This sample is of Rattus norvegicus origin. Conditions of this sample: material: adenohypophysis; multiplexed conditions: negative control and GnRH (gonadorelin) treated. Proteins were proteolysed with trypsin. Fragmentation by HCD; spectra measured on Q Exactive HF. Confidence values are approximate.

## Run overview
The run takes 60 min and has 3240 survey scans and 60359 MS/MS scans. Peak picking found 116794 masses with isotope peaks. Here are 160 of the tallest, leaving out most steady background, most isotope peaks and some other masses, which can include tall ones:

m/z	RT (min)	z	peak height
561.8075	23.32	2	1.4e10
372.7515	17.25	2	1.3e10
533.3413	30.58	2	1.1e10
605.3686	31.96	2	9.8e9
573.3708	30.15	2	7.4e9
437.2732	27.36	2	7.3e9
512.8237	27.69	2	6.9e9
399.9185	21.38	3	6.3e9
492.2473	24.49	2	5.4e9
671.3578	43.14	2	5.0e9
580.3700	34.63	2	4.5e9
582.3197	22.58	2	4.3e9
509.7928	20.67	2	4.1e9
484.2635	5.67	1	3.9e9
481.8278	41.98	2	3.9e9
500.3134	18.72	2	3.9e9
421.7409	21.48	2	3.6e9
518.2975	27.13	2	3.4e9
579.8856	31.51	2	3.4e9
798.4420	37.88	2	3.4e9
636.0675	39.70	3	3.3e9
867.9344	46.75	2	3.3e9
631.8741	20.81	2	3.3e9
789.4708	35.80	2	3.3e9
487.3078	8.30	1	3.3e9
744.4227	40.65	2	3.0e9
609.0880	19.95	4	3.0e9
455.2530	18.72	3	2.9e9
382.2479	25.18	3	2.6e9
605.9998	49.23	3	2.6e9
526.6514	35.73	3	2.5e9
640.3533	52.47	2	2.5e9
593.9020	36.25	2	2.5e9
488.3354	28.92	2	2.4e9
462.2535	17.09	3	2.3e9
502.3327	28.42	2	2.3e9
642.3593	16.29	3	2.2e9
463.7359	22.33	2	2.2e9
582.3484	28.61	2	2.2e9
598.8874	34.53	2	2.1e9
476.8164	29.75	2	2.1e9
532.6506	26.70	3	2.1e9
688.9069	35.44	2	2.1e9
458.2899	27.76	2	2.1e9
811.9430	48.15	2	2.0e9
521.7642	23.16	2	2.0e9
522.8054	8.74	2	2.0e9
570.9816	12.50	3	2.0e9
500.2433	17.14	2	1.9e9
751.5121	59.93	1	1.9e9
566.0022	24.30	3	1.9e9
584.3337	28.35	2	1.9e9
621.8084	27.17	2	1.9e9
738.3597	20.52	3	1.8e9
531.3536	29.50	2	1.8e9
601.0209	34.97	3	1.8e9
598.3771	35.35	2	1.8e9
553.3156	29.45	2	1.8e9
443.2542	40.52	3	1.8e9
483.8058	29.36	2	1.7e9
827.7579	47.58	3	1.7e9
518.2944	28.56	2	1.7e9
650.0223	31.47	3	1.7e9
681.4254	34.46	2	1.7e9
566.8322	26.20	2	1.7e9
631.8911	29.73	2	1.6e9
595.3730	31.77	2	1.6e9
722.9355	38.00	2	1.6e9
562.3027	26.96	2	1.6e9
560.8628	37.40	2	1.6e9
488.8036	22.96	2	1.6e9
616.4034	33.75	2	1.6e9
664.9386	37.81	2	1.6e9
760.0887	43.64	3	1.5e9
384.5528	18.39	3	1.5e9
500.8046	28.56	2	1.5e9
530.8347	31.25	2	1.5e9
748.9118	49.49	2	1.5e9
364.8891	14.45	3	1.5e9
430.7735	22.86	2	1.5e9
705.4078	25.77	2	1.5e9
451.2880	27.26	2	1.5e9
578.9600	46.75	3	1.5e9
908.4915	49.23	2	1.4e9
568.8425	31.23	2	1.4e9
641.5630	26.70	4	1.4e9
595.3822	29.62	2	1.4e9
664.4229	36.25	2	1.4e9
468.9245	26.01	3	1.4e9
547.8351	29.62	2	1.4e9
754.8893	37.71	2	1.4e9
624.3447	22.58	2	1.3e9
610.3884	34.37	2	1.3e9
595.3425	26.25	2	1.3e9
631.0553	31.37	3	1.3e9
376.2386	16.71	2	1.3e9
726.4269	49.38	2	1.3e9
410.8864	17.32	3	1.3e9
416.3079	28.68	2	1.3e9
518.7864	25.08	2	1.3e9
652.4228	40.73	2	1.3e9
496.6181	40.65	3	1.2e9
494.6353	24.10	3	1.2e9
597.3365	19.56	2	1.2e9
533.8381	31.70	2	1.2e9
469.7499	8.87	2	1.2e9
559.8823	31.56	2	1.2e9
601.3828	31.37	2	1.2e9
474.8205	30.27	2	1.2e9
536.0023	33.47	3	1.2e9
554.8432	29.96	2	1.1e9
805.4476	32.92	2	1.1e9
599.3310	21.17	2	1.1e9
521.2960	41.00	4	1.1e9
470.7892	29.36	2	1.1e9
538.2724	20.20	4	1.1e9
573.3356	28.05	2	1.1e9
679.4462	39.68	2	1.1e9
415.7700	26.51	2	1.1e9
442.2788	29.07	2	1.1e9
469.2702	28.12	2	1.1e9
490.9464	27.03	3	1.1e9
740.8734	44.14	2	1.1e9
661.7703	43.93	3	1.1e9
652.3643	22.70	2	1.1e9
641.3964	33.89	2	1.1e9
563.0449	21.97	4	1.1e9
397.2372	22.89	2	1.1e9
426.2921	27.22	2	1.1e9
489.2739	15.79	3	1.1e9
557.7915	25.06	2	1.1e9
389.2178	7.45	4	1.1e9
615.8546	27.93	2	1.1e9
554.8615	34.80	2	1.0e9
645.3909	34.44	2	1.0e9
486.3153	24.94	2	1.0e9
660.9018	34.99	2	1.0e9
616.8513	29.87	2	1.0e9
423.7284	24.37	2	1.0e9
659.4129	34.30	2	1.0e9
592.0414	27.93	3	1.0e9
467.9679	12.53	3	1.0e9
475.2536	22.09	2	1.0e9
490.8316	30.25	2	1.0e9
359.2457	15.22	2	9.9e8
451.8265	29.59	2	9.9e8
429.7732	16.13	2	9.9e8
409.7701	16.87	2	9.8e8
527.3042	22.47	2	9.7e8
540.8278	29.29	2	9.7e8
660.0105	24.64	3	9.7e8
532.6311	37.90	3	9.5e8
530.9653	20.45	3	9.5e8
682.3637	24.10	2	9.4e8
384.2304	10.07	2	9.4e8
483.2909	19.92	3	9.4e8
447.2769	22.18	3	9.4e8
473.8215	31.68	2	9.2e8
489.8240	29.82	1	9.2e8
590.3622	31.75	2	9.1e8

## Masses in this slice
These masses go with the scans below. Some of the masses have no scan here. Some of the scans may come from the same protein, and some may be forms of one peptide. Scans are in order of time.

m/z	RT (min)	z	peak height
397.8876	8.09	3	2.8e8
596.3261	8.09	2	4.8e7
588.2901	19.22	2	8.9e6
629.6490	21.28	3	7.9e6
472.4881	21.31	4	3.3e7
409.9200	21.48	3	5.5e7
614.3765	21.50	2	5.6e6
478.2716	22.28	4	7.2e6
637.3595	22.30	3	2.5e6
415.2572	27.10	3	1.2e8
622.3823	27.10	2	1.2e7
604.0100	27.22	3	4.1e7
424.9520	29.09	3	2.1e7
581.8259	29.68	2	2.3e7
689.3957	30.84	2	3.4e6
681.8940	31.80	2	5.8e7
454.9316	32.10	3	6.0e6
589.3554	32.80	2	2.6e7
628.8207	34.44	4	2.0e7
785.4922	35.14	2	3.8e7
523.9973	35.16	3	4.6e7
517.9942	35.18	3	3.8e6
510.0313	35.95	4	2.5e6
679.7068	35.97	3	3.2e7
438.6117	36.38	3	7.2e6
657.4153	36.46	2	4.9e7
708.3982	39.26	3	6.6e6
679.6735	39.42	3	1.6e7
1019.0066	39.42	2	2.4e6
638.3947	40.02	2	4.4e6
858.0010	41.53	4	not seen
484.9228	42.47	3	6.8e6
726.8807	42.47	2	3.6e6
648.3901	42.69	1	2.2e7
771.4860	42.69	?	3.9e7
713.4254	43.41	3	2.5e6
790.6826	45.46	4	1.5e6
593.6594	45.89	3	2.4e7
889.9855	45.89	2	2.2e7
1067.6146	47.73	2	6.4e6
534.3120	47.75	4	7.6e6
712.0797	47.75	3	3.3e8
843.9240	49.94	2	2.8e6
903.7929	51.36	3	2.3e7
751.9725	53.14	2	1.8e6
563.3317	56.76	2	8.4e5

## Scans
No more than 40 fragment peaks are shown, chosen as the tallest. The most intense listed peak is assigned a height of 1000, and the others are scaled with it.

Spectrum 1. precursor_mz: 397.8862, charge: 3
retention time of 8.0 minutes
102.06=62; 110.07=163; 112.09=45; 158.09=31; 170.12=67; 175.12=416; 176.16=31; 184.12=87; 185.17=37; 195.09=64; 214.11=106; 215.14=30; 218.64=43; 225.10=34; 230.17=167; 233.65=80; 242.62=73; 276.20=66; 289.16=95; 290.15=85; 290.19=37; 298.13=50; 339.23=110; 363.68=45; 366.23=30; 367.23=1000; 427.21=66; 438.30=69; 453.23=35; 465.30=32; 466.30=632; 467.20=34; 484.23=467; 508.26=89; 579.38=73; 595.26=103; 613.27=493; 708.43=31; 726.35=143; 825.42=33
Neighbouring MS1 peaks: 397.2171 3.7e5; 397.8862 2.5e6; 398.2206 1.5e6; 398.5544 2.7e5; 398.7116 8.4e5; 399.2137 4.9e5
Peak assignments: 102.06 -> immonium E; 110.07 -> immonium H; 112.09 -> immonium R-NH3; 158.09 -> y1-NH3; 175.12 -> y1; 184.12 -> b1²⁺; 195.09 -> internal GH; 214.11 -> y3²⁺; 230.17 -> cleaved tag; 233.65 -> b2²⁺; 242.62 -> y4²⁺; 290.15 -> y2; 290.19 -> b3²⁺; 298.13 -> y5-H2O²⁺; 339.23 -> a1; 363.68 -> y6²⁺; 367.23 -> b1; 427.21 -> y3; 438.30 -> a2; 466.30 -> b2; 467.20 -> y4-NH3; 484.23 -> y4; 579.38 -> b3; 595.26 -> y5-H2O; 613.27 -> y5; 708.43 -> b4; 726.35 -> y6; 825.42 -> y7
Peptide candidates:
* [TMT6plex]-HVLEGHDR | 99%
Source protein: Coatomer subunit alpha (Copa, A6JG21)

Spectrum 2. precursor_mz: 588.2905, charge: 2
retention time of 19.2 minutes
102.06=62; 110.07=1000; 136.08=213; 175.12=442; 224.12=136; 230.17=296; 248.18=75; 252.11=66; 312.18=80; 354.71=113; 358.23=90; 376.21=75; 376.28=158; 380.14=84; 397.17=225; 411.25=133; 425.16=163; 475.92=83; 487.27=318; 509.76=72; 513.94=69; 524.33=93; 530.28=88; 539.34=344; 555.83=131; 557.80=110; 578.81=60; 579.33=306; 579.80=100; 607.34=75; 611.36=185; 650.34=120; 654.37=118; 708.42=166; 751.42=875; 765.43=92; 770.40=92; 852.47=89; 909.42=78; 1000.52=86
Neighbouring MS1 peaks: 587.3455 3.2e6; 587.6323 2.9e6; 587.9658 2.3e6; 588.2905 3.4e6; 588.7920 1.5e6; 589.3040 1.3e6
Peak assignments: 110.07 -> immonium H; 136.08 -> immonium Y; 224.12 -> internal NH-CO; 230.17 -> cleaved tag; 252.11 -> internal NH; 376.21 -> y4²⁺; 376.28 -> y1; 397.17 -> a3; 425.16 -> b3; 539.34 -> y2; 654.37 -> y3; 751.42 -> y4
Peptide candidates:
* [Acetyl]-MNHPDYK[TMT6plex] | 98%
Source protein: DIS3-like exonuclease 2 (Dis3l2, A0A0G2K6W6)

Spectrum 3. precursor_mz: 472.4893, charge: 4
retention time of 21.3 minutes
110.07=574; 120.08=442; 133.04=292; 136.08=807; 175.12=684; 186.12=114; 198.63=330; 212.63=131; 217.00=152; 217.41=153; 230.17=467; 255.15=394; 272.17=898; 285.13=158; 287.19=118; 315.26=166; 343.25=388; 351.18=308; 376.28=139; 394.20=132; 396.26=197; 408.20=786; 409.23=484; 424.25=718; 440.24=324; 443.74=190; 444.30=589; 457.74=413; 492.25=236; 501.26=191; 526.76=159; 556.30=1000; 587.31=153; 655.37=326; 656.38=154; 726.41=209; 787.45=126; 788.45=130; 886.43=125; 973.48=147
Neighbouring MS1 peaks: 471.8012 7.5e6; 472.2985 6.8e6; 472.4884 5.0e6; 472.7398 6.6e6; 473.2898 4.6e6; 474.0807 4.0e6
Peak assignments: 110.07 -> immonium H; 120.08 -> immonium F; 133.04 -> immonium C(cam); 136.08 -> immonium Y; 175.12 -> y1; 212.63 -> b2²⁺; 230.17 -> cleaved tag; 255.15 -> y2-NH3; 272.17 -> y2; 285.13 -> internal FH; 287.19 -> b1; 351.18 -> b4²⁺; 396.26 -> a2; 408.20 -> b5²⁺; 409.23 -> y3; 424.25 -> b2; 457.74 -> b6²⁺; 492.25 -> b7-H2O²⁺; 501.26 -> b7²⁺; 556.30 -> y4; 587.31 -> b3; 655.37 -> y5; 726.41 -> y6; 886.43 -> y7; 973.48 -> y8
Peptide candidates:
* [TMT6plex]-GHYNNVSC[Carbamidomethyl]AVFHPR | 99%
Source protein: Coatomer subunit alpha (Copa, A6JG21)

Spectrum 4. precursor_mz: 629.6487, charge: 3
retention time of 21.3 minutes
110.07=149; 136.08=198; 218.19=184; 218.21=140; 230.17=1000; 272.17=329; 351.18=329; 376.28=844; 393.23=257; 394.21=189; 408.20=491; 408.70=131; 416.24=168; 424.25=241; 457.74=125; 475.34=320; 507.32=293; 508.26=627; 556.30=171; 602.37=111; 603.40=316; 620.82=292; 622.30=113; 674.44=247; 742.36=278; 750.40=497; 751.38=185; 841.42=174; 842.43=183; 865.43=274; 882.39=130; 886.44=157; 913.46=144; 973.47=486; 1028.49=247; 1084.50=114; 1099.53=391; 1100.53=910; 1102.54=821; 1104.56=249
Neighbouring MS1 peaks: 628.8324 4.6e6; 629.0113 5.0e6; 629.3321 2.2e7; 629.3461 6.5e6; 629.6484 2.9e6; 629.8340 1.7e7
The same neutral mass as scan 3, in a different charge state and at about the same time. The peaks in common include that scan's b2, b4²⁺, b5²⁺, b6²⁺, y2, y4, y7 and y8.
Peak assignments: 110.07 -> immonium H; 136.08 -> immonium Y; 230.17 -> cleaved tag; 272.17 -> y2; 351.18 -> b4²⁺; 408.20 -> b5²⁺; 424.25 -> b2; 457.74 -> b6²⁺; 556.30 -> y4; 886.44 -> y7; 973.47 -> y8
Peptide candidates:
* [TMT6plex]-GHYNNVSC[Carbamidomethyl]AVFHPR | 99%
Source protein: Coatomer subunit alpha (Copa, A6JG21)

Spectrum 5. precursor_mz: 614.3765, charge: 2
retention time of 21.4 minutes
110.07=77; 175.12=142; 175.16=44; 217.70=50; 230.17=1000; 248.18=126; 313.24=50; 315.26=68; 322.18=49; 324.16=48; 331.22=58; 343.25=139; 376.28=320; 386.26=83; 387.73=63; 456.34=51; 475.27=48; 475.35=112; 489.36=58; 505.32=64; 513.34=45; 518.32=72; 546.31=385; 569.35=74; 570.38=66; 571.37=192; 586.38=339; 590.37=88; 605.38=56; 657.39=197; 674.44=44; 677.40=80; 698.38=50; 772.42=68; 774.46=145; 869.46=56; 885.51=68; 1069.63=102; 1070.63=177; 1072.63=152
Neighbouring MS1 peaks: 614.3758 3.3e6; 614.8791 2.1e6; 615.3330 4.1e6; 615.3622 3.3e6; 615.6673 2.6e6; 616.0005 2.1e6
Peak assignments: 110.07 -> immonium H; 230.17 -> cleaved tag; 315.26 -> a1; 343.25 -> b1; 376.28 -> y1; 456.34 -> b2; 513.34 -> y2; 571.37 -> b3; 605.38 -> p-H2O²⁺; 657.39 -> y4; 772.42 -> y5; 885.51 -> y6
Peptide candidates:
* [TMT6plex]-LIDGSHK[TMT6plex] | 98%
Source protein: Glutathione S-transferase Mu 7 (Gstm7, P08009) (or a close relative)

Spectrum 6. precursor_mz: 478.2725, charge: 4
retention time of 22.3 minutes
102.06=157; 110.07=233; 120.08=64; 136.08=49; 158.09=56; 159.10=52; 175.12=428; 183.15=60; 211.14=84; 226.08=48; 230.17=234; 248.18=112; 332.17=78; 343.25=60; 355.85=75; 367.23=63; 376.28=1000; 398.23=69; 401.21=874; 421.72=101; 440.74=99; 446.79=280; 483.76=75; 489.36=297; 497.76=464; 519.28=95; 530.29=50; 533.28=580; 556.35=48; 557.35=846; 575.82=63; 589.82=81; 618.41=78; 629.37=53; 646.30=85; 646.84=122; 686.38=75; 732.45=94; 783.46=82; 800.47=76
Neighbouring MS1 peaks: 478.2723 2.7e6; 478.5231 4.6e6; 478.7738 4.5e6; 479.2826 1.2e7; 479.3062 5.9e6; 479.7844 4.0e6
Peak assignments: 102.06 -> immonium E; 110.07 -> immonium H; 136.08 -> immonium Y; 230.17 -> cleaved tag; 332.17 -> b7³⁺; 355.85 -> b8³⁺; 367.23 -> b1; 376.28 -> y1; 440.74 -> b6²⁺; 489.36 -> y2; 497.76 -> b7²⁺; 530.29 -> b2; 533.28 -> b8²⁺; 589.82 -> b9²⁺; 618.41 -> y3; 646.84 -> b10²⁺; 686.38 -> b4; 732.45 -> y4
Peptide candidates:
* [TMT6plex]-HYVGHGNAINELK[TMT6plex] | 99%
Source protein: Polycomb protein EED (Eed, A0A8J8YPE2)

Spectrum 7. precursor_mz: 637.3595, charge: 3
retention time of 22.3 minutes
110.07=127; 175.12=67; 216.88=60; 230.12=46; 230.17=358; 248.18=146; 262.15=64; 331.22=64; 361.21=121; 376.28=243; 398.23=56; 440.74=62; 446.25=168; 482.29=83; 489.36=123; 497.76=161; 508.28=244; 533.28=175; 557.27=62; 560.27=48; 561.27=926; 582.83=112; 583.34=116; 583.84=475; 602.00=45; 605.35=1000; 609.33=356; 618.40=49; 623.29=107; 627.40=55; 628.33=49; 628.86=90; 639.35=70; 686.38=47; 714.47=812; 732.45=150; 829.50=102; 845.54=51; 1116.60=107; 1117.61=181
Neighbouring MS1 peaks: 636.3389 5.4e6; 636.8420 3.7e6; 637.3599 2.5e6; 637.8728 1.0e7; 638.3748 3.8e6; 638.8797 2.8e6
Same neutral mass as scan 6, at another charge and at about the same time. Recurring here: that scan's b4, b6²⁺, b7²⁺, b8²⁺, y1, y2, y3 and y4.
Peak assignments: 110.07 -> immonium H; 230.17 -> cleaved tag; 376.28 -> y1; 440.74 -> b6²⁺; 489.36 -> y2; 497.76 -> b7²⁺; 533.28 -> b8²⁺; 618.40 -> y3; 686.38 -> b4; 732.45 -> y4; 845.54 -> y5
Peptide candidates:
* [TMT6plex]-HYVGHGNAINELK[TMT6plex] | 99%
Source protein: Polycomb protein EED (Eed, A0A8J8YPE2)

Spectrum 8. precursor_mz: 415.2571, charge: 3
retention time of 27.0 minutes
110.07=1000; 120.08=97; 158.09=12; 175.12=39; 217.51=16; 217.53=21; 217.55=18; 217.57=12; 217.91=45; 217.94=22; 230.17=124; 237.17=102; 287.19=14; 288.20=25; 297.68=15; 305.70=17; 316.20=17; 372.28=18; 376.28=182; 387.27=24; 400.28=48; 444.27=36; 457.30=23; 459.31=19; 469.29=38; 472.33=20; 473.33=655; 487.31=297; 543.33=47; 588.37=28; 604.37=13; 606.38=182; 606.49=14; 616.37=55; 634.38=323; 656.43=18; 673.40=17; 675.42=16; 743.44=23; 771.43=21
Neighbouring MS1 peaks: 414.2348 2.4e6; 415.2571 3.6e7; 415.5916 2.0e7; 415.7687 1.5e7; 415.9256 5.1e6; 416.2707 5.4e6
Peak assignments: 110.07 -> immonium H; 120.08 -> immonium F; 230.17 -> cleaved tag; 237.17 -> y2²⁺; 287.19 -> b1; 305.70 -> y3²⁺; 372.28 -> a2; 376.28 -> y1; 400.28 -> b2; 459.31 -> a3; 469.29 -> b3-H2O; 473.33 -> y2; 487.31 -> b3; 606.38 -> a4; 616.37 -> b4-H2O; 634.38 -> b4; 743.44 -> a5; 771.43 -> b5
Peptide candidates:
* [TMT6plex]-GLSFHPK[TMT6plex] | 99%
Source protein: Coatomer subunit alpha (Copa, A6JG21)

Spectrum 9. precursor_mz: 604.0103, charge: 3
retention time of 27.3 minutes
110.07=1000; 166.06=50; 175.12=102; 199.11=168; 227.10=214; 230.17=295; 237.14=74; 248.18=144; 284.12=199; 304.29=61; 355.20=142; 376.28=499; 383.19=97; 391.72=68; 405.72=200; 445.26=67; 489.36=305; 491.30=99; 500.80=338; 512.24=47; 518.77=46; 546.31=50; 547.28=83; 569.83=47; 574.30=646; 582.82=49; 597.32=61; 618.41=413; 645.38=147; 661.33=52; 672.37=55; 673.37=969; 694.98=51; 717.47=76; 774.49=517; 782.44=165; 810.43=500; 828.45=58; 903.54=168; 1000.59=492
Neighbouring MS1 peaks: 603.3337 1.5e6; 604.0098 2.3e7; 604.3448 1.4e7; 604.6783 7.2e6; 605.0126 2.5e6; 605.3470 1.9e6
Peak assignments: 110.07 -> immonium H; 199.11 -> internal PE-CO; 227.10 -> internal PE; 230.17 -> cleaved tag; 237.14 -> internal VH; 284.12 -> internal PEG; 376.28 -> y1; 383.19 -> internal PEGV; 405.72 -> b6²⁺; 445.26 -> b3; 489.36 -> y2; 500.80 -> y7²⁺; 512.24 -> internal PEGVE; 518.77 -> b8²⁺; 546.31 -> a4; 547.28 -> b9²⁺; 574.30 -> b4; 618.41 -> y3; 645.38 -> a5; 661.33 -> b11²⁺; 673.37 -> b5; 717.47 -> y4; 774.49 -> y5; 782.44 -> a6; 810.43 -> b6; 903.54 -> y6; 1000.59 -> y7
Peptide candidates:
* [TMT6plex]-SGAEVHPEGVELK[TMT6plex] | 99%
Source protein: Guanine nucleotide-exchange factor SEC12 (Preb, Q9WTV0)

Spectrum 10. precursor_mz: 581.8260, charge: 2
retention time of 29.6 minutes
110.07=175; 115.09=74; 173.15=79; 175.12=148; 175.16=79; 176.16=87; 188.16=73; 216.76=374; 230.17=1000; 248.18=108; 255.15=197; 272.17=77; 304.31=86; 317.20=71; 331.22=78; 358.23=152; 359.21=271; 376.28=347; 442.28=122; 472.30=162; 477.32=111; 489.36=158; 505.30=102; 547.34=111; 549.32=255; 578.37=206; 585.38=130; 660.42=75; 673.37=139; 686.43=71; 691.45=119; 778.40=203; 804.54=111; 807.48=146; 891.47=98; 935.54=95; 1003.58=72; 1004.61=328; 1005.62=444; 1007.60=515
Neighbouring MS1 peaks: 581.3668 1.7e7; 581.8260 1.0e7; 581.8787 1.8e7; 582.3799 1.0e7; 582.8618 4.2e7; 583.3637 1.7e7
Peak assignments: 175.12 -> y1; 230.17 -> cleaved tag; 255.15 -> y2-NH3; 272.17 -> y2; 331.22 -> b1; 442.28 -> y4; 778.40 -> b5; 891.47 -> b6
Peptide candidates:
* [TMT6plex]-TNFEGLPR | 90%
Source protein: Fibronectin type III and SPRY domain containing 1-like (Fsd1l, A0A0G2JZ60)

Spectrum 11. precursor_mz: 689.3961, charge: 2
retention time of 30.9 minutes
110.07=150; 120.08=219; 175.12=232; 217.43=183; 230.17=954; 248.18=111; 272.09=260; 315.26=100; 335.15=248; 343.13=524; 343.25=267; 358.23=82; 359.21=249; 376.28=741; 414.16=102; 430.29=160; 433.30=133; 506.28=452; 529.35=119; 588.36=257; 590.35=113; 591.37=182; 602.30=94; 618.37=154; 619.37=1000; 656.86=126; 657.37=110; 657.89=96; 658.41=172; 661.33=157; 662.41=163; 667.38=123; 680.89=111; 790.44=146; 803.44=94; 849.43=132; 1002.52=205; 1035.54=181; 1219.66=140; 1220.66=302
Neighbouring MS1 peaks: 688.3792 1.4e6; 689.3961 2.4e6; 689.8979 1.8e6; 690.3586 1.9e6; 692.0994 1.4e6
Peak assignments: 230.17 -> cleaved tag; 315.26 -> a1; 343.25 -> b1; 376.28 -> y1; 430.29 -> b2; 529.35 -> b3; 588.36 -> y3; 680.89 -> p-NH3²⁺; 790.44 -> b5; 849.43 -> y5; 1002.52 -> b7; 1035.54 -> y7
Peptide candidates:
* [TMT6plex]-LSVC[Carbamidomethyl]TPDK[TMT6plex] | 90%
Source protein: DIS3-like exonuclease 2 (Dis3l2, A0A0G2K6W6)

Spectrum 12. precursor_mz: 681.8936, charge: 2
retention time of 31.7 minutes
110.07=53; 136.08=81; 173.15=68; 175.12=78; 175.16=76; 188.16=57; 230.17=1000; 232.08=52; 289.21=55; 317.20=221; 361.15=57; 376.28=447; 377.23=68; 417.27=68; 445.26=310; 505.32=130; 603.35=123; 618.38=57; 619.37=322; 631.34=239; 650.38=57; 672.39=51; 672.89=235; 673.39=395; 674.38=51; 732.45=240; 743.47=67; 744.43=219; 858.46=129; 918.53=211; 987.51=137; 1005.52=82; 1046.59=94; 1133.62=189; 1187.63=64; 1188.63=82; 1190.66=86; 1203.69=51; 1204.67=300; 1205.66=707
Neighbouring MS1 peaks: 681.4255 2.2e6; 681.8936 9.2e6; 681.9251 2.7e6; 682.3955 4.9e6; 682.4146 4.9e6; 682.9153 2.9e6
Peak assignments: 230.17 -> cleaved tag; 289.21 -> a1; 317.20 -> b1; 376.28 -> y1; 417.27 -> a2; 445.26 -> b2; 505.32 -> y2; 603.35 -> a3; 619.37 -> y3; 631.34 -> b3; 672.89 -> p-H2O²⁺; 673.39 -> p-NH3²⁺; 732.45 -> y4; 744.43 -> b4; 858.46 -> b5; 918.53 -> y5; 987.51 -> b6; 1046.59 -> y6
Peptide candidates:
* [TMT6plex]-SQWLNEK[TMT6plex] | 99%
Source protein: Glutathione S-transferase Mu 7 (Gstm7, P08009) (or a close relative)

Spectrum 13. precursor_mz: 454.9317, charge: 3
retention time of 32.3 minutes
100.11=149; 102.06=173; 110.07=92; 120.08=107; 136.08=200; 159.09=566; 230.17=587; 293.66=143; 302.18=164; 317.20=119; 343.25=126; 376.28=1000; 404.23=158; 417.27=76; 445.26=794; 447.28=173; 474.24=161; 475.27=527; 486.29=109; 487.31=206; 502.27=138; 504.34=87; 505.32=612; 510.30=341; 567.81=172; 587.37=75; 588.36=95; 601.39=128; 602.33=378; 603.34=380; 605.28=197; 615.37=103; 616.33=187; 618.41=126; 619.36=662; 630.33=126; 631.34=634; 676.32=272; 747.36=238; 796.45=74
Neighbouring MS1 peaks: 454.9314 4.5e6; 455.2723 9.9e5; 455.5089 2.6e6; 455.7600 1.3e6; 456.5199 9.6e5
Same neutral mass as scan 12, at another charge. Recurring here: that scan's b1, b2, b3, y1, y2 and y3.
Peak assignments: 102.06 -> immonium E; 159.09 -> immonium W; 230.17 -> cleaved tag; 317.20 -> b1; 376.28 -> y1; 417.27 -> a2; 445.26 -> b2; 487.31 -> y2-H2O; 505.32 -> y2; 602.33 -> y3-NH3; 603.34 -> a3; 619.36 -> y3; 631.34 -> b3
Peptide candidates:
* [TMT6plex]-SQWLNEK[TMT6plex] | 99%
Source protein: Glutathione S-transferase Mu 7 (Gstm7, P08009) (or a close relative)
Probable second peptide in the scan: [TMT6plex]-EDMAALEK[TMT6plex] (3+), giving 474.24 -> b2; 605.28 -> b3; 618.41 -> y3; 676.32 -> b4; 747.36 -> b5

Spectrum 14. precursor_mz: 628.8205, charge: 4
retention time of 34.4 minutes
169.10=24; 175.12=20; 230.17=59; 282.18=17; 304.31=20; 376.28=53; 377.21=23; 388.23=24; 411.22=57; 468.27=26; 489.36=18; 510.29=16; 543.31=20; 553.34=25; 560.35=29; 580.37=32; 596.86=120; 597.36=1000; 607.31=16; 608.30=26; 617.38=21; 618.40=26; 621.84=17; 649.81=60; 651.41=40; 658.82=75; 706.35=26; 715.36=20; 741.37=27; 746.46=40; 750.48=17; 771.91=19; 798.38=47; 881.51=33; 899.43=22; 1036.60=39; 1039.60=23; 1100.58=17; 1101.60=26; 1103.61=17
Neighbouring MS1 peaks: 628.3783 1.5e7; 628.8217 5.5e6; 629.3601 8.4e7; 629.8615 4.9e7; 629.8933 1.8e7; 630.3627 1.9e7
Peak assignments: 175.12 -> y1; 230.17 -> cleaved tag; 468.27 -> y4; 560.35 -> a3; 608.30 -> b8²⁺; 649.81 -> b9-H2O²⁺; 658.82 -> b9²⁺; 706.35 -> b10-H2O²⁺; 715.36 -> b10²⁺; 741.37 -> y7; 771.91 -> b11²⁺; 798.38 -> y8
Peptide candidates:
* [TMT6plex]-VVC[Carbamidomethyl]FNHDNTLLATGGTDGHVR | 90%
Source protein: a variant or close relative of Guanine nucleotide-exchange factor SEC12 (Preb, Q9WTV0)
Probable second peptide in the scan: [TMT6plex]-M[Oxidation]MVAGFK[TMT6plex] (2+), giving 376.28 -> y1; 580.37 -> y3; 607.31 -> b3; 651.41 -> y4; 881.51 -> y6

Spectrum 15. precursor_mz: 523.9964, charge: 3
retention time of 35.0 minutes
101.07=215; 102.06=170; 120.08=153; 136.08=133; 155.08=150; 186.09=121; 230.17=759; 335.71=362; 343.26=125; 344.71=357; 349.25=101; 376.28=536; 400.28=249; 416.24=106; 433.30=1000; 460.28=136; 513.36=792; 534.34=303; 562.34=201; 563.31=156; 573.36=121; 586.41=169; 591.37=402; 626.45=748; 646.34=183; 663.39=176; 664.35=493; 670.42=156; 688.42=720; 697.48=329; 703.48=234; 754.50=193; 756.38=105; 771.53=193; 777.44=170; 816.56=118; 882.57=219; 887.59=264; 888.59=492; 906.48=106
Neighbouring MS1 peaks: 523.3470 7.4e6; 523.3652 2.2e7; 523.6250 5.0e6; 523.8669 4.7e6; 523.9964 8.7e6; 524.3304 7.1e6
Peak assignments: 101.07 -> immonium Q; 155.08 -> internal PG; 186.09 -> internal GQ; 230.17 -> cleaved tag; 335.71 -> y5-H2O²⁺; 344.71 -> y5²⁺; 376.28 -> y1; 400.28 -> b2; 433.30 -> y2; 513.36 -> b3; 534.34 -> y3; 573.36 -> y4-H2O; 591.37 -> y4; 626.45 -> b4; 688.42 -> y5; 697.48 -> b5; 754.50 -> b6; 882.57 -> b7
Peptide candidates:
* [TMT6plex]-AVLIAGQPGTGK[TMT6plex] | 99%
Source protein: RuvB-like helicase (Ruvbl2, Q4QQS4)

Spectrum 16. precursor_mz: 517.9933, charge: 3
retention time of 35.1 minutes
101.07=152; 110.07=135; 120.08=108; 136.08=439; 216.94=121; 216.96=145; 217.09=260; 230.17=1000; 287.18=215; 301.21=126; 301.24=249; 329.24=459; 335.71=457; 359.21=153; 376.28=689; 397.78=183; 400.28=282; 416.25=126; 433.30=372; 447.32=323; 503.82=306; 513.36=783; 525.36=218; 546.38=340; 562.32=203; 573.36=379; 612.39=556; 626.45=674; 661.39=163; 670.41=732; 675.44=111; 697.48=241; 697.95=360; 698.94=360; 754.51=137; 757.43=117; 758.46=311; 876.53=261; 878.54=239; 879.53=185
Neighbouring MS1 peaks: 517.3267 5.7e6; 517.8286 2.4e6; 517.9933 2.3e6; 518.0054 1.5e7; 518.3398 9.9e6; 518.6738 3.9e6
Compared with scan 15, the neutral mass is about 18.01 Da lighter. The peaks in common include that scan's b2, b3, b4, b5, b6, y1 and y2. Shifted by that mass, divided by the ion's charge: scan 15's y4 to 573.36, y5 to 670.41, y5²⁺ to 335.71.
Peak assignments: 101.07 -> immonium Q; 230.17 -> cleaved tag; 287.18 -> y4²⁺; 301.21 -> b1; 335.71 -> y5²⁺; 376.28 -> y1; 400.28 -> b2; 433.30 -> y2; 513.36 -> b3; 573.36 -> y4; 626.45 -> b4; 670.41 -> y5; 697.48 -> b5; 754.51 -> b6
Peptide candidates:
* [TMT6plex]-AVLIAGQPGT[Dehydrated]GK[TMT6plex] | 90%
Source protein: RuvB-like helicase (Ruvbl2, Q4QQS4)

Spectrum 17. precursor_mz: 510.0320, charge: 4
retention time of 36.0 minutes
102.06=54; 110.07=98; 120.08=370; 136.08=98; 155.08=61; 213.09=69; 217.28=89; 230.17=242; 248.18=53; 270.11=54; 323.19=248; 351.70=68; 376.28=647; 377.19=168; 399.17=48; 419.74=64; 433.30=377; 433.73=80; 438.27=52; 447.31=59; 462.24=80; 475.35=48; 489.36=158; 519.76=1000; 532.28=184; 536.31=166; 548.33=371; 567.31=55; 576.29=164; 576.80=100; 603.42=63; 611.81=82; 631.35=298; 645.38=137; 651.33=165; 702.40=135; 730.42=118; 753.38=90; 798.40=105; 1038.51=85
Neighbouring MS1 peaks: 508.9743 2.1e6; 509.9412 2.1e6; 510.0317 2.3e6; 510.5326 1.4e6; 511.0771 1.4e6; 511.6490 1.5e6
Peak assignments: 102.06 -> immonium E; 110.07 -> immonium H; 155.08 -> internal GP; 213.09 -> internal PD; 230.17 -> cleaved tag; 270.11 -> internal GPD; 323.19 -> y4²⁺; 376.28 -> y1; 377.19 -> b5²⁺; 433.30 -> y2; 433.73 -> b6²⁺; 438.27 -> b2; 462.24 -> b7²⁺; 519.76 -> b8²⁺; 548.33 -> y3; 567.31 -> b3; 611.81 -> b10²⁺; 645.38 -> y4; 702.40 -> y5; 753.38 -> b5; 1038.51 -> b8
Peptide candidates:
* [TMT6plex]-AHEGEIGDLALGPDGK[TMT6plex] | 99%
Source protein: Guanine nucleotide-exchange factor SEC12 (Preb, Q9WTV0)

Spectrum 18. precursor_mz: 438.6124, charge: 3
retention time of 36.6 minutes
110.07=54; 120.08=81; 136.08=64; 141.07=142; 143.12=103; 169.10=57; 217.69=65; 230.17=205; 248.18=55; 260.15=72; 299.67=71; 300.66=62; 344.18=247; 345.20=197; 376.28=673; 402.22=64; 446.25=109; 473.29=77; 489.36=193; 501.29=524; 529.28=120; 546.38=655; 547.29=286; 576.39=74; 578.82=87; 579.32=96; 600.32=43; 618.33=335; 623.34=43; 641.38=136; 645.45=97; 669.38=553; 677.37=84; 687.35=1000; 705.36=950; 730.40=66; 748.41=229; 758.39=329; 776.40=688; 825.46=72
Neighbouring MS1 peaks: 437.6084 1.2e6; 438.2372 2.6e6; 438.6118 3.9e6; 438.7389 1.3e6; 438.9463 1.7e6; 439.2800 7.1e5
Peak assignments: 230.17 -> cleaved tag; 345.20 -> b1; 376.28 -> y1; 402.22 -> b2; 489.36 -> y2; 501.29 -> b3; 546.38 -> y3; 641.38 -> a5; 645.45 -> y4; 669.38 -> b5; 825.46 -> b7
Peptide candidates:
* [TMT6plex]-N[Deamidated]GVPAVGLK[TMT6plex] | 99%
Source protein: Coatomer subunit alpha (Copa, A6JG21)

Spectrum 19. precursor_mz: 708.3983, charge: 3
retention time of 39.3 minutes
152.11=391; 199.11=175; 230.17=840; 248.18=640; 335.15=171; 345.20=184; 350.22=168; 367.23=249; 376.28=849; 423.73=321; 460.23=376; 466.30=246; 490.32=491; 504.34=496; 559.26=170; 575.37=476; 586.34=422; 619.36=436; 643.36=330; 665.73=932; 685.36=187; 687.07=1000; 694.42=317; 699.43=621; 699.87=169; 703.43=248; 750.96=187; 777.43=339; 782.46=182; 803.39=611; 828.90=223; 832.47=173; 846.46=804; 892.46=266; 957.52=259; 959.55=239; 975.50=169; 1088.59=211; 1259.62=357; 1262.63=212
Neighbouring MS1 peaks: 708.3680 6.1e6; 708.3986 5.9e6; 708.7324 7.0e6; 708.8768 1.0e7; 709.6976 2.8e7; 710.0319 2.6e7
Peak assignments: 230.17 -> cleaved tag; 559.26 -> y5-CH4SO; 687.07 -> p-CH4SO³⁺; 694.42 -> b8²⁺; 750.96 -> b9²⁺; 1262.63 -> y11-CH4SO
Peptide candidates:
* [TMT6plex]-LK[TMT6plex]PGYLEQLPGM[Oxidation]M[Oxidation]R | 55%
* [TMT6plex]-DQYK[TMT6plex]LMANQLRER | 5%
The fragments do not clearly separate these candidates.
Source protein: Glutathione S-transferase Mu 7 (Gstm7, P08009), if the peptide is right

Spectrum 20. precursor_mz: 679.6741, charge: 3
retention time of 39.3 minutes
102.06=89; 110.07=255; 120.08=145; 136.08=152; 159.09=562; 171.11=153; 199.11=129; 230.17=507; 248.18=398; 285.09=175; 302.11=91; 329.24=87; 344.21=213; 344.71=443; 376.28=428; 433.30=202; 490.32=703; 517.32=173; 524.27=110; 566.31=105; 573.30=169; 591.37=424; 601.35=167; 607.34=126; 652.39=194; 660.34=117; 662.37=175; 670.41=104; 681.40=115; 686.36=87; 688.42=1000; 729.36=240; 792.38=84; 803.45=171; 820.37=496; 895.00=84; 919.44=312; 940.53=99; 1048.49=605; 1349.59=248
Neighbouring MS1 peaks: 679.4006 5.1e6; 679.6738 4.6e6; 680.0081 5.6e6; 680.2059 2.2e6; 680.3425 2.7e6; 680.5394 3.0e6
Peak assignments: 102.06 -> immonium E; 159.09 -> immonium W; 171.11 -> internal PT-CO; 199.11 -> internal PT; 230.17 -> cleaved tag; 302.11 -> internal WD; 329.24 -> b1; 344.71 -> y5²⁺; 376.28 -> y1; 433.30 -> y2; 490.32 -> y3; 591.37 -> y4; 660.34 -> b4; 670.41 -> y5-H2O; 688.42 -> y5; 792.38 -> a5; 803.45 -> y6; 820.37 -> b5; 919.44 -> b6; 1048.49 -> b7; 1349.59 -> b9
Peptide candidates:
* [TMT6plex]-VEDSC[Carbamidomethyl]VEWDPTGGK[TMT6plex] | 99%
Source protein: Fibronectin type III and SPRY domain containing 1-like (Fsd1l, A0A0G2JZ60)

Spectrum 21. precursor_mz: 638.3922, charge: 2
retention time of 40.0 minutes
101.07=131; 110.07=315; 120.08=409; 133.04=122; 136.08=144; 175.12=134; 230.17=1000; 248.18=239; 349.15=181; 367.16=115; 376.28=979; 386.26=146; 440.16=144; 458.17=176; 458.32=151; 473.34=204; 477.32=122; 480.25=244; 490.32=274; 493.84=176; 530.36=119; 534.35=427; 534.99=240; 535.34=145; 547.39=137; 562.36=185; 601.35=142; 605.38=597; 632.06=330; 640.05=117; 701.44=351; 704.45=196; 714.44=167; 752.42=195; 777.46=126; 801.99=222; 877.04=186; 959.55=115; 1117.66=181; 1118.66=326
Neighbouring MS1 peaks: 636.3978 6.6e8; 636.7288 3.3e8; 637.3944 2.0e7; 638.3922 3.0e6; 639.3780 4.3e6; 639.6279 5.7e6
Peak assignments: 101.07 -> immonium Q; 230.17 -> cleaved tag; 376.28 -> y1; 386.26 -> b2; 562.36 -> y2; 601.35 -> b4; 714.44 -> b5
Peptide candidates:
* [TMT6plex]-GVSQLWK[TMT6plex] | 90%
Source protein: Nuclear envelope pore membrane protein POM 121 (Pom121, P52591)

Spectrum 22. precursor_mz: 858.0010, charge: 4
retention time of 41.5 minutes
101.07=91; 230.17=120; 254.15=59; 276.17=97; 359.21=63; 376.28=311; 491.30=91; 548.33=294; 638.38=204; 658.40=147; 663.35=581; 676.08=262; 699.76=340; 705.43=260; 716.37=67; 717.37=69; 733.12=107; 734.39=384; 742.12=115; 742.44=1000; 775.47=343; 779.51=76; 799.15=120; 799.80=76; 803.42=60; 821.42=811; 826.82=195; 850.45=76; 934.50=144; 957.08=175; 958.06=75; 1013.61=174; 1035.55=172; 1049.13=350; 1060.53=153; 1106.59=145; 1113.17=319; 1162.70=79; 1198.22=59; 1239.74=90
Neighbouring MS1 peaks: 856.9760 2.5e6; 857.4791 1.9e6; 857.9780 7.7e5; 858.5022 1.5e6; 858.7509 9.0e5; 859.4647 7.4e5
Peak assignments: 101.07 -> immonium Q; 230.17 -> cleaved tag; 376.28 -> y1; 491.30 -> y2; 548.33 -> y3; 638.38 -> b11³⁺; 676.08 -> b12³⁺; 699.76 -> b13³⁺; 742.44 -> b14³⁺; 775.47 -> b15³⁺; 779.51 -> b8²⁺; 799.15 -> b16³⁺; 803.42 -> y6-NH3; 957.08 -> b11²⁺; 1013.61 -> b12²⁺; 1049.13 -> b13²⁺; 1113.17 -> b14²⁺; 1162.70 -> b15²⁺; 1198.22 -> b16²⁺; 1239.74 -> b17-H2O²⁺
Peptide candidates:
* [TMT6plex]-K[TMT6plex]QSK[TMT6plex]PVTTPEEIAQVATISANGDK[TMT6plex] | 90%
Source protein: 60 kDa heat shock protein, mitochondrial (Hspd1, P63039)

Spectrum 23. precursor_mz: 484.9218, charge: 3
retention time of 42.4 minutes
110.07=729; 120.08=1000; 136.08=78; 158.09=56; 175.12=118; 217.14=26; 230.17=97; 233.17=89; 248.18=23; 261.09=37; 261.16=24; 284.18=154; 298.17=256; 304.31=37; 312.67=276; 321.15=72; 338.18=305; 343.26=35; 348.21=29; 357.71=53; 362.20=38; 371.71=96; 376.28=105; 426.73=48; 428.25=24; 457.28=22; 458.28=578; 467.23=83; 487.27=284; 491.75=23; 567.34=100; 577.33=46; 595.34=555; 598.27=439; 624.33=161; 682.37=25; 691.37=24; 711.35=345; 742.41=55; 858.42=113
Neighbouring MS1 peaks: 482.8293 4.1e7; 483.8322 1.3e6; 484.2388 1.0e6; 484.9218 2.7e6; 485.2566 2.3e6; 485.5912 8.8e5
Peak assignments: 110.07 -> immonium H; 120.08 -> immonium F; 136.08 -> immonium Y; 158.09 -> y1-NH3; 175.12 -> y1; 230.17 -> cleaved tag; 233.17 -> internal FI-CO; 261.09 -> internal ME; 261.16 -> internal FI; 298.17 -> b3²⁺; 321.15 -> y2-NH3; 338.18 -> y2; 343.26 -> b1; 371.71 -> b4²⁺; 428.25 -> b5²⁺; 458.28 -> b2; 467.23 -> y3; 567.34 -> a3; 577.33 -> b3-H2O; 595.34 -> b3; 598.27 -> y4; 711.35 -> y5; 742.41 -> b4; 858.42 -> y6
Peptide candidates:
* [TMT6plex]-IDHFIMEYR | 99%
Source protein: Fibronectin type III and SPRY domain containing 1-like (Fsd1l, A0A0G2JZ60)

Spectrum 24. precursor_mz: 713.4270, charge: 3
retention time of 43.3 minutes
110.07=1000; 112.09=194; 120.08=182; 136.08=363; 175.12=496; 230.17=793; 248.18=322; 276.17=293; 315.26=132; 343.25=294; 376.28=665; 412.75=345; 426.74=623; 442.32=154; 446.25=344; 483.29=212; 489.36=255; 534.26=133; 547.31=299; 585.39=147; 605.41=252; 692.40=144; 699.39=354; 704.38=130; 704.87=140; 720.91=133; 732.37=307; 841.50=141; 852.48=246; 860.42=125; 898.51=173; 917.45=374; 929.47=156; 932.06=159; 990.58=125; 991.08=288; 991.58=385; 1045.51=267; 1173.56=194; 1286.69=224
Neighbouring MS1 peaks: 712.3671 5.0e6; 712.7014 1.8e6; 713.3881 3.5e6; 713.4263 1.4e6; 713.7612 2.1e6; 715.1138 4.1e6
Peak assignments: 112.09 -> immonium R-NH3; 175.12 -> y1; 230.17 -> cleaved tag; 276.17 -> y2; 315.26 -> a1; 343.25 -> b1; 585.39 -> b3; 605.41 -> b7²⁺; 692.40 -> y10²⁺; 720.91 -> y11²⁺; 898.51 -> y14²⁺; 929.47 -> y8; 932.06 -> b13²⁺
Peptide candidates:
* [TMT6plex]-LLELGPK[TMT6plex]PEVAQQ[Deamidated]TR | 60%
* [TMT6plex]-LLELGPK[TMT6plex]PEVAQ[Deamidated]QTR | 35%
Same sequence; the site is what is uncertain.
Source protein: Coatomer subunit alpha (Copa, A6JG21)

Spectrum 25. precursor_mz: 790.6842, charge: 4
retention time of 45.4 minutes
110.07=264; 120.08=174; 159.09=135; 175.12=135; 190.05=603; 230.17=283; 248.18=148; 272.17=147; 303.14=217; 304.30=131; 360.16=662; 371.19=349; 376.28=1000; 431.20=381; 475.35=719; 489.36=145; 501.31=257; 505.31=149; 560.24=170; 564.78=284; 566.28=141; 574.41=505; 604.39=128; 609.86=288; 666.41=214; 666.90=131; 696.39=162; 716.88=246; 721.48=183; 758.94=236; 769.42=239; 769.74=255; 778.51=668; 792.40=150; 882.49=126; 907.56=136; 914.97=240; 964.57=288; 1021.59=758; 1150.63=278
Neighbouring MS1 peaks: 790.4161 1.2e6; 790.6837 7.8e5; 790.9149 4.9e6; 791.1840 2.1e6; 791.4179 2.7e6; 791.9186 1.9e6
Peak assignments: 110.07 -> immonium H; 120.08 -> immonium F; 175.12 -> y1; 230.17 -> cleaved tag; 501.31 -> y5; 609.86 -> b6²⁺; 666.41 -> b7²⁺; 716.88 -> y13²⁺; 914.97 -> y17²⁺
Peptide candidates:
* [TMT6plex]-K[TMT6plex]FHEAFIPSPDGDRDIFIDGVVAR | 60%
Source protein: DIS3-like exonuclease 2 (Dis3l2, A0A0G2K6W6), if the peptide is right

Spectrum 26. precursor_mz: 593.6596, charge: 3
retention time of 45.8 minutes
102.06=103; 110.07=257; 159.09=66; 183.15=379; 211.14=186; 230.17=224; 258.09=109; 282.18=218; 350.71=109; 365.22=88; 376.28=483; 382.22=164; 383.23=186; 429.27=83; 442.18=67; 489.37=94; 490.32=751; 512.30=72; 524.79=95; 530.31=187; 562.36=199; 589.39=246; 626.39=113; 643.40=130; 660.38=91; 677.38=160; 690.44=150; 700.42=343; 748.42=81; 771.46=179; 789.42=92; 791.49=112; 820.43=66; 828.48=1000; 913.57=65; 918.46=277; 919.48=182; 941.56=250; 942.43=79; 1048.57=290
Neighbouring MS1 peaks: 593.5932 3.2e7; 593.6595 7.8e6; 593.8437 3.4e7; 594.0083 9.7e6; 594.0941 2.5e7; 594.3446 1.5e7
Peak assignments: 102.06 -> immonium E; 159.09 -> immonium W; 230.17 -> cleaved tag; 376.28 -> y1; 562.36 -> y2; 660.38 -> b4; 677.38 -> y3; 748.42 -> y4; 789.42 -> b5; 918.46 -> b6
Peptide candidates:
* [TMT6plex]-TLTDEELADWK[TMT6plex] | 99%
Source protein: Signal transducer and activator of transcription 3 (Stat3, P52631)
Probable second peptide in the scan: [TMT6plex]-QATLGAGLPIATPC[Carbamidomethyl]TTVNK[TMT6plex] (4+), giving 429.27 -> b2; 490.32 -> y2; 530.31 -> b3; 589.39 -> y3; 643.40 -> b4; 690.44 -> y4; 700.42 -> b5; 771.46 -> b6; 791.49 -> y5; 828.48 -> b7; 941.56 -> b8; 1048.57 -> y7

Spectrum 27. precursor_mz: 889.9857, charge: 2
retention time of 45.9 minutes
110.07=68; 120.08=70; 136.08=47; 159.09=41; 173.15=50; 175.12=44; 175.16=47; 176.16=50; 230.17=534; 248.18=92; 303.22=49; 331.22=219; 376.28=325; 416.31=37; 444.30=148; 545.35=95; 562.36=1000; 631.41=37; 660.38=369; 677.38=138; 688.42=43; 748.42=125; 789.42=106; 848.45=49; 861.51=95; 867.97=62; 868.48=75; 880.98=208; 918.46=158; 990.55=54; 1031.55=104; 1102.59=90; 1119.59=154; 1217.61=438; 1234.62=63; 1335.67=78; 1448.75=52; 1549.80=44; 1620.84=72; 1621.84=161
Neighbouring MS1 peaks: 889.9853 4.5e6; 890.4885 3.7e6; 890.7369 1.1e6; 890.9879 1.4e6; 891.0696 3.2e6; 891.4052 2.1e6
The same neutral mass as scan 26, in a different charge state and at about the same time. The peaks in common include that scan's b4, b5, b6, y1, y2, y3 and y4.
Peak assignments: 159.09 -> immonium W; 230.17 -> cleaved tag; 303.22 -> a1; 331.22 -> b1; 376.28 -> y1; 416.31 -> a2; 444.30 -> b2; 545.35 -> b3; 562.36 -> y2; 660.38 -> b4; 677.38 -> y3; 748.42 -> y4; 789.42 -> b5; 861.51 -> y5; 880.98 -> p-H2O²⁺; 918.46 -> b6; 990.55 -> y6; 1031.55 -> b7; 1102.59 -> b8; 1119.59 -> y7; 1217.61 -> b9; 1234.62 -> y8; 1335.67 -> y9; 1448.75 -> y10
Peptide candidates:
* [TMT6plex]-TLTDEELADWK[TMT6plex] | 99%
Source protein: Signal transducer and activator of transcription 3 (Stat3, P52631)

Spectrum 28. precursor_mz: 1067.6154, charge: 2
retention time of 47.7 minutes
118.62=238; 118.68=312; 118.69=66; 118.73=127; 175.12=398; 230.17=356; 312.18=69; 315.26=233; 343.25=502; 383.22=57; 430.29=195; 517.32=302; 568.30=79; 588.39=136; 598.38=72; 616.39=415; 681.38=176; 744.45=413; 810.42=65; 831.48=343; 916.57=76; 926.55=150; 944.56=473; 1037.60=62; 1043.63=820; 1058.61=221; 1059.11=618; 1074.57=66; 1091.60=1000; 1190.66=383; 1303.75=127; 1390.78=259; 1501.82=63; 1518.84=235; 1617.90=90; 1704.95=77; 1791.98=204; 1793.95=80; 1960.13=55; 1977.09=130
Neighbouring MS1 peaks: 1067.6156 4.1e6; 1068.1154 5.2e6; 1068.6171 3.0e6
Peak assignments: 175.12 -> y1; 230.17 -> cleaved tag; 312.18 -> y2; 315.26 -> a1; 343.25 -> b1; 383.22 -> y3; 430.29 -> b2; 517.32 -> b3; 568.30 -> y5; 588.39 -> a4; 598.38 -> b4-H2O; 616.39 -> b4; 681.38 -> y6; 744.45 -> b5; 810.42 -> y7; 831.48 -> b6; 916.57 -> a7; 926.55 -> b7-H2O; 944.56 -> b7; 1043.63 -> b8; 1058.61 -> p-H2O²⁺; 1059.11 -> p-NH3²⁺; 1074.57 -> y10-NH3; 1091.60 -> y10; 1190.66 -> y11; 1303.75 -> y12; 1390.78 -> y13; 1501.82 -> y14-NH3; 1518.84 -> y14; 1617.90 -> y15; 1704.95 -> y16; 1791.98 -> y17; 1960.13 -> b17
Peptide candidates:
* [TMT6plex]-ISSVQSIVPALEIANAHR | 99%
Source protein: 60 kDa heat shock protein, mitochondrial (Hspd1, P63039)

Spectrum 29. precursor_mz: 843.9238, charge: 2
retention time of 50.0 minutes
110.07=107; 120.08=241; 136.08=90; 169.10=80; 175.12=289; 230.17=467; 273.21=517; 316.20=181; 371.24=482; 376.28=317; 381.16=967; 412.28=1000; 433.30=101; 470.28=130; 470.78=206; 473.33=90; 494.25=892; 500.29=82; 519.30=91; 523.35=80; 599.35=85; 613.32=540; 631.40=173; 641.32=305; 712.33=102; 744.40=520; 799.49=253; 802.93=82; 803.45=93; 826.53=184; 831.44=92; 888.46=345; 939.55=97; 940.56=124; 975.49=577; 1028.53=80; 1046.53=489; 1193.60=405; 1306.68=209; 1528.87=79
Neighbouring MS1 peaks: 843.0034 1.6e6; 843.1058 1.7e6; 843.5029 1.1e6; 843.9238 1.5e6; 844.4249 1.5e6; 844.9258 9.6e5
Peak assignments: 120.08 -> immonium F; 175.12 -> y1; 230.17 -> cleaved tag; 371.24 -> y3; 381.16 -> b1; 494.25 -> b2; 500.29 -> y4; 613.32 -> a3; 641.32 -> b3; 744.40 -> y6; 831.44 -> y7; 888.46 -> y8; 975.49 -> y9; 1046.53 -> y10; 1193.60 -> y11; 1306.68 -> y12
Peptide candidates:
* [TMT6plex]-C[Trioxidation]LFASGSPFEPVR | 90%
Source protein: Malic enzyme (Me2, A0A0G2K502)

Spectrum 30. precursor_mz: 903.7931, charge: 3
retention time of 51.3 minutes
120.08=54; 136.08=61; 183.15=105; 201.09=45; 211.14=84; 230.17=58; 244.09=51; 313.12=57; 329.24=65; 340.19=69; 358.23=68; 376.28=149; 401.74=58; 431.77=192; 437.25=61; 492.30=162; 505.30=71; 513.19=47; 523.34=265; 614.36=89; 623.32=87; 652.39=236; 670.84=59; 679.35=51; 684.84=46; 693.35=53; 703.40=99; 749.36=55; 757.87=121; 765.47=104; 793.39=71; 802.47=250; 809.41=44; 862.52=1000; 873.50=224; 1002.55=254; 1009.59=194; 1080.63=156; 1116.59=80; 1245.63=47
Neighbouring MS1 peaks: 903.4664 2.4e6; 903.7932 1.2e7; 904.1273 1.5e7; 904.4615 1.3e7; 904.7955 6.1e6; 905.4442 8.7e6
Peak assignments: 120.08 -> immonium F; 136.08 -> immonium Y; 230.17 -> cleaved tag; 358.23 -> b1; 614.36 -> y5; 809.41 -> b5
Peptide candidates:
* [TMT6plex]-QPPPC[Carbamidomethyl]YLTAWDSSTFLPLQTR via the M+2 peak | 45%
* [TMT6plex]-QPPPC[Carbamidomethyl]YLTAWDSSTFLPLQ[Deamidated]TR via the M+1 peak | 15%
The 1 Da shift has two readings: isotope or deamidation.
Source protein: Guanine nucleotide-exchange factor SEC12 (Preb, Q9WTV0), if the peptide is right

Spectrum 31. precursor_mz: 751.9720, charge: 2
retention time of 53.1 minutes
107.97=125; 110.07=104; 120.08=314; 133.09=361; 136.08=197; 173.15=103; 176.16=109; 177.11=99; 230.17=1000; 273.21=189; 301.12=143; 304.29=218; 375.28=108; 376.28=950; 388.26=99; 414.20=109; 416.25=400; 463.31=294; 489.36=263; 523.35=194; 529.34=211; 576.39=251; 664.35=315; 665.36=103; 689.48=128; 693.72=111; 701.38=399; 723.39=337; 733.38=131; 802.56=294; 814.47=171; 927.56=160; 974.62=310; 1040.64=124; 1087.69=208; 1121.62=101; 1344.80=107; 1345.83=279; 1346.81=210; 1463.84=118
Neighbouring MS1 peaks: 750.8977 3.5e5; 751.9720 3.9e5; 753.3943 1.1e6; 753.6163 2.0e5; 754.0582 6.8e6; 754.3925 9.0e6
Peak assignments: 230.17 -> cleaved tag; 376.28 -> y1; 388.26 -> a1; 416.25 -> b1; 463.31 -> y2; 529.34 -> b2; 576.39 -> y3; 689.48 -> y4; 701.38 -> b4; 802.56 -> y5; 814.47 -> b5; 927.56 -> b6; 974.62 -> y7; 1040.64 -> b7; 1087.69 -> y8
Peptide candidates:
* [TMT6plex]-WLGDLILSK[TMT6plex] | 99%
Source protein: Polycomb protein EED (Eed, A0A8J8YPE2)

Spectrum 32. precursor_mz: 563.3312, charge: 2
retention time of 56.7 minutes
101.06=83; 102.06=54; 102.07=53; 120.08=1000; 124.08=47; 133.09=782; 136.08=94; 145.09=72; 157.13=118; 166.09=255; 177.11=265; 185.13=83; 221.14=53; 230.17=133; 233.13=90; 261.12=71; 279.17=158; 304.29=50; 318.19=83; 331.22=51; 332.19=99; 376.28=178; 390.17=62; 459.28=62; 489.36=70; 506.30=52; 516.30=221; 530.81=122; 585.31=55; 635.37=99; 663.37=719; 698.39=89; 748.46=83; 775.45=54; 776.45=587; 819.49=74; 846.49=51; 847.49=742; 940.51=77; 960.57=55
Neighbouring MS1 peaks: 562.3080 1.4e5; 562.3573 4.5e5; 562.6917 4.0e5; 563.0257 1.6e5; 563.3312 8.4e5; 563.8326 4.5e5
Peak assignments: 120.08 -> immonium F; 157.13 -> internal LA-CO; 166.09 -> y1; 185.13 -> internal LA; 230.17 -> cleaved tag; 279.17 -> y2; 331.22 -> b1; 459.28 -> b2; 516.30 -> b3; 635.37 -> a4; 663.37 -> b4; 748.46 -> a5; 776.45 -> b5; 847.49 -> b6; 960.57 -> b7
Peptide candidates:
* [TMT6plex]-TQGFLALF | 99%
Source protein: RuvB-like helicase (Ruvbl2, Q4QQS4)

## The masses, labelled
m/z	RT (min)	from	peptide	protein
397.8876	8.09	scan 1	[TMT6plex]-HVLEGHDR	Copa
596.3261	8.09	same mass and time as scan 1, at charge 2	[TMT6plex]-HVLEGHDR	Copa
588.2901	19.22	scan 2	[Acetyl]-MNHPDYK[TMT6plex]	Dis3l2
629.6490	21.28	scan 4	[TMT6plex]-GHYNNVSC[Carbamidomethyl]AVFHPR	Copa
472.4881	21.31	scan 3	[TMT6plex]-GHYNNVSC[Carbamidomethyl]AVFHPR	Copa
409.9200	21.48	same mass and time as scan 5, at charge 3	[TMT6plex]-LIDGSHK[TMT6plex]	Gstm7 (or a close relative)
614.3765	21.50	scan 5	[TMT6plex]-LIDGSHK[TMT6plex]	Gstm7 (or a close relative)
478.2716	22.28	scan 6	[TMT6plex]-HYVGHGNAINELK[TMT6plex]	Eed
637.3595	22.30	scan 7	[TMT6plex]-HYVGHGNAINELK[TMT6plex]	Eed
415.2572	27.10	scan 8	[TMT6plex]-GLSFHPK[TMT6plex]	Copa
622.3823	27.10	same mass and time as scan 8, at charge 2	[TMT6plex]-GLSFHPK[TMT6plex]	Copa
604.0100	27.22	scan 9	[TMT6plex]-SGAEVHPEGVELK[TMT6plex]	Preb
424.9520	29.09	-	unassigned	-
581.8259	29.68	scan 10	[TMT6plex]-TNFEGLPR	Fsd1l
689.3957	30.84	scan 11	[TMT6plex]-LSVC[Carbamidomethyl]TPDK[TMT6plex]	Dis3l2
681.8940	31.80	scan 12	[TMT6plex]-SQWLNEK[TMT6plex]	Gstm7 (or a close relative)
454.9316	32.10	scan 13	[TMT6plex]-SQWLNEK[TMT6plex]	Gstm7 (or a close relative)
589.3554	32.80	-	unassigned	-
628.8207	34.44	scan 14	[TMT6plex]-VVC[Carbamidomethyl]FNHDNTLLATGGTDGHVR	a variant or close relative of Preb
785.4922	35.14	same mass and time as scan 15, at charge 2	[TMT6plex]-AVLIAGQPGTGK[TMT6plex]	Ruvbl2
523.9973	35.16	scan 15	[TMT6plex]-AVLIAGQPGTGK[TMT6plex]	Ruvbl2
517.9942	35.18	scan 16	[TMT6plex]-AVLIAGQPGT[Dehydrated]GK[TMT6plex]	Ruvbl2
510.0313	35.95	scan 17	[TMT6plex]-AHEGEIGDLALGPDGK[TMT6plex]	Preb
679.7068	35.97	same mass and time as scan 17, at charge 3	[TMT6plex]-AHEGEIGDLALGPDGK[TMT6plex]	Preb
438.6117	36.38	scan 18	[TMT6plex]-N[Deamidated]GVPAVGLK[TMT6plex]	Copa
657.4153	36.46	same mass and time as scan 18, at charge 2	[TMT6plex]-N[Deamidated]GVPAVGLK[TMT6plex]	Copa
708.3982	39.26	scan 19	[TMT6plex]-LK[TMT6plex]PGYLEQLPGM[Oxidation]M[Oxidation]R (uncertain)	Gstm7, if the peptide is right
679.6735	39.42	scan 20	[TMT6plex]-VEDSC[Carbamidomethyl]VEWDPTGGK[TMT6plex]	Fsd1l
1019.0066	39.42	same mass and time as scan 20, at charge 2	[TMT6plex]-VEDSC[Carbamidomethyl]VEWDPTGGK[TMT6plex]	Fsd1l
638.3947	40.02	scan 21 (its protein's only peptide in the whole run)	[TMT6plex]-GVSQLWK[TMT6plex]	Pom121 (rests on one peptide)
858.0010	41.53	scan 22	[TMT6plex]-K[TMT6plex]QSK[TMT6plex]PVTTPEEIAQVATISANGDK[TMT6plex]	Hspd1
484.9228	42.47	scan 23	[TMT6plex]-IDHFIMEYR	Fsd1l
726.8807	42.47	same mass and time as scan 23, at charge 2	[TMT6plex]-IDHFIMEYR	Fsd1l
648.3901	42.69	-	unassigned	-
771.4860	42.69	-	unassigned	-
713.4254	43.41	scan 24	[TMT6plex]-LLELGPK[TMT6plex]PEVAQQ[Deamidated]TR (site uncertain)	Copa
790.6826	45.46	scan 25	[TMT6plex]-K[TMT6plex]FHEAFIPSPDGDRDIFIDGVVAR (uncertain)	Dis3l2, if the peptide is right
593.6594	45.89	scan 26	[TMT6plex]-TLTDEELADWK[TMT6plex]	Stat3
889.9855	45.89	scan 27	[TMT6plex]-TLTDEELADWK[TMT6plex]	Stat3
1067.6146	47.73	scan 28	[TMT6plex]-ISSVQSIVPALEIANAHR	Hspd1
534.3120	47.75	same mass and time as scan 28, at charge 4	[TMT6plex]-ISSVQSIVPALEIANAHR	Hspd1
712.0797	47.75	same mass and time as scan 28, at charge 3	[TMT6plex]-ISSVQSIVPALEIANAHR	Hspd1
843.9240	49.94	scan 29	[TMT6plex]-C[Trioxidation]LFASGSPFEPVR	Me2
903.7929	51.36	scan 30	[TMT6plex]-QPPPC[Carbamidomethyl]YLTAWDSSTFLPLQTR via the M+2 peak (only a guess)	Preb, if the peptide is right
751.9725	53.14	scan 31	[TMT6plex]-WLGDLILSK[TMT6plex]	Eed
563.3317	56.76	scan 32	[TMT6plex]-TQGFLALF	Ruvbl2

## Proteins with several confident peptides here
- Scans 1, 3, 4, 8, 18 and 24: 5 peptides of Coatomer subunit alpha (Copa, A6JG21). These scans cover residues 14-20, 199-206, 247-260, 994-1002 and 1128-1142 of its 1224 residues.
- Scans 2 and 11: 2 peptides of DIS3-like exonuclease 2 (Dis3l2, A0A0G2K6W6). These scans cover residues 1-7 and 205-212 of its 890 residues. Scan 25 may belong here too.
- Scans 5, 12 and 13: 2 peptides of Glutathione S-transferase Mu 7 (Gstm7, P08009). These scans cover residues 44-50 and 63-69 of its 218 residues. Each could also come from a close relative. Scan 19 may belong here too.
- Scans 6, 7 and 31: 2 peptides of Polycomb protein EED (Eed, A0A8J8YPE2). These scans cover residues 244-256 and 373-381 of its 500 residues.
- Scans 9, 14 and 17: 3 peptides of Guanine nucleotide-exchange factor SEC12 (Preb, Q9WTV0) or of its close relatives. Scan 30 may belong here too.
- Scans 10, 20 and 23: 3 peptides of Fibronectin type III and SPRY domain containing 1-like (Fsd1l, A0A0G2JZ60). These scans cover residues 195-203, 205-212 and 283-296 of its 508 residues.
- Scans 15, 16 and 32: 2 peptides of RuvB-like helicase (Ruvbl2, Q4QQS4). These scans cover residues 72-83 and 254-261 of its 463 residues.
- Scans 22 and 28: 2 peptides of 60 kDa heat shock protein, mitochondrial (Hspd1, P63039). These scans cover residues 157-180 and 251-268 of its 573 residues.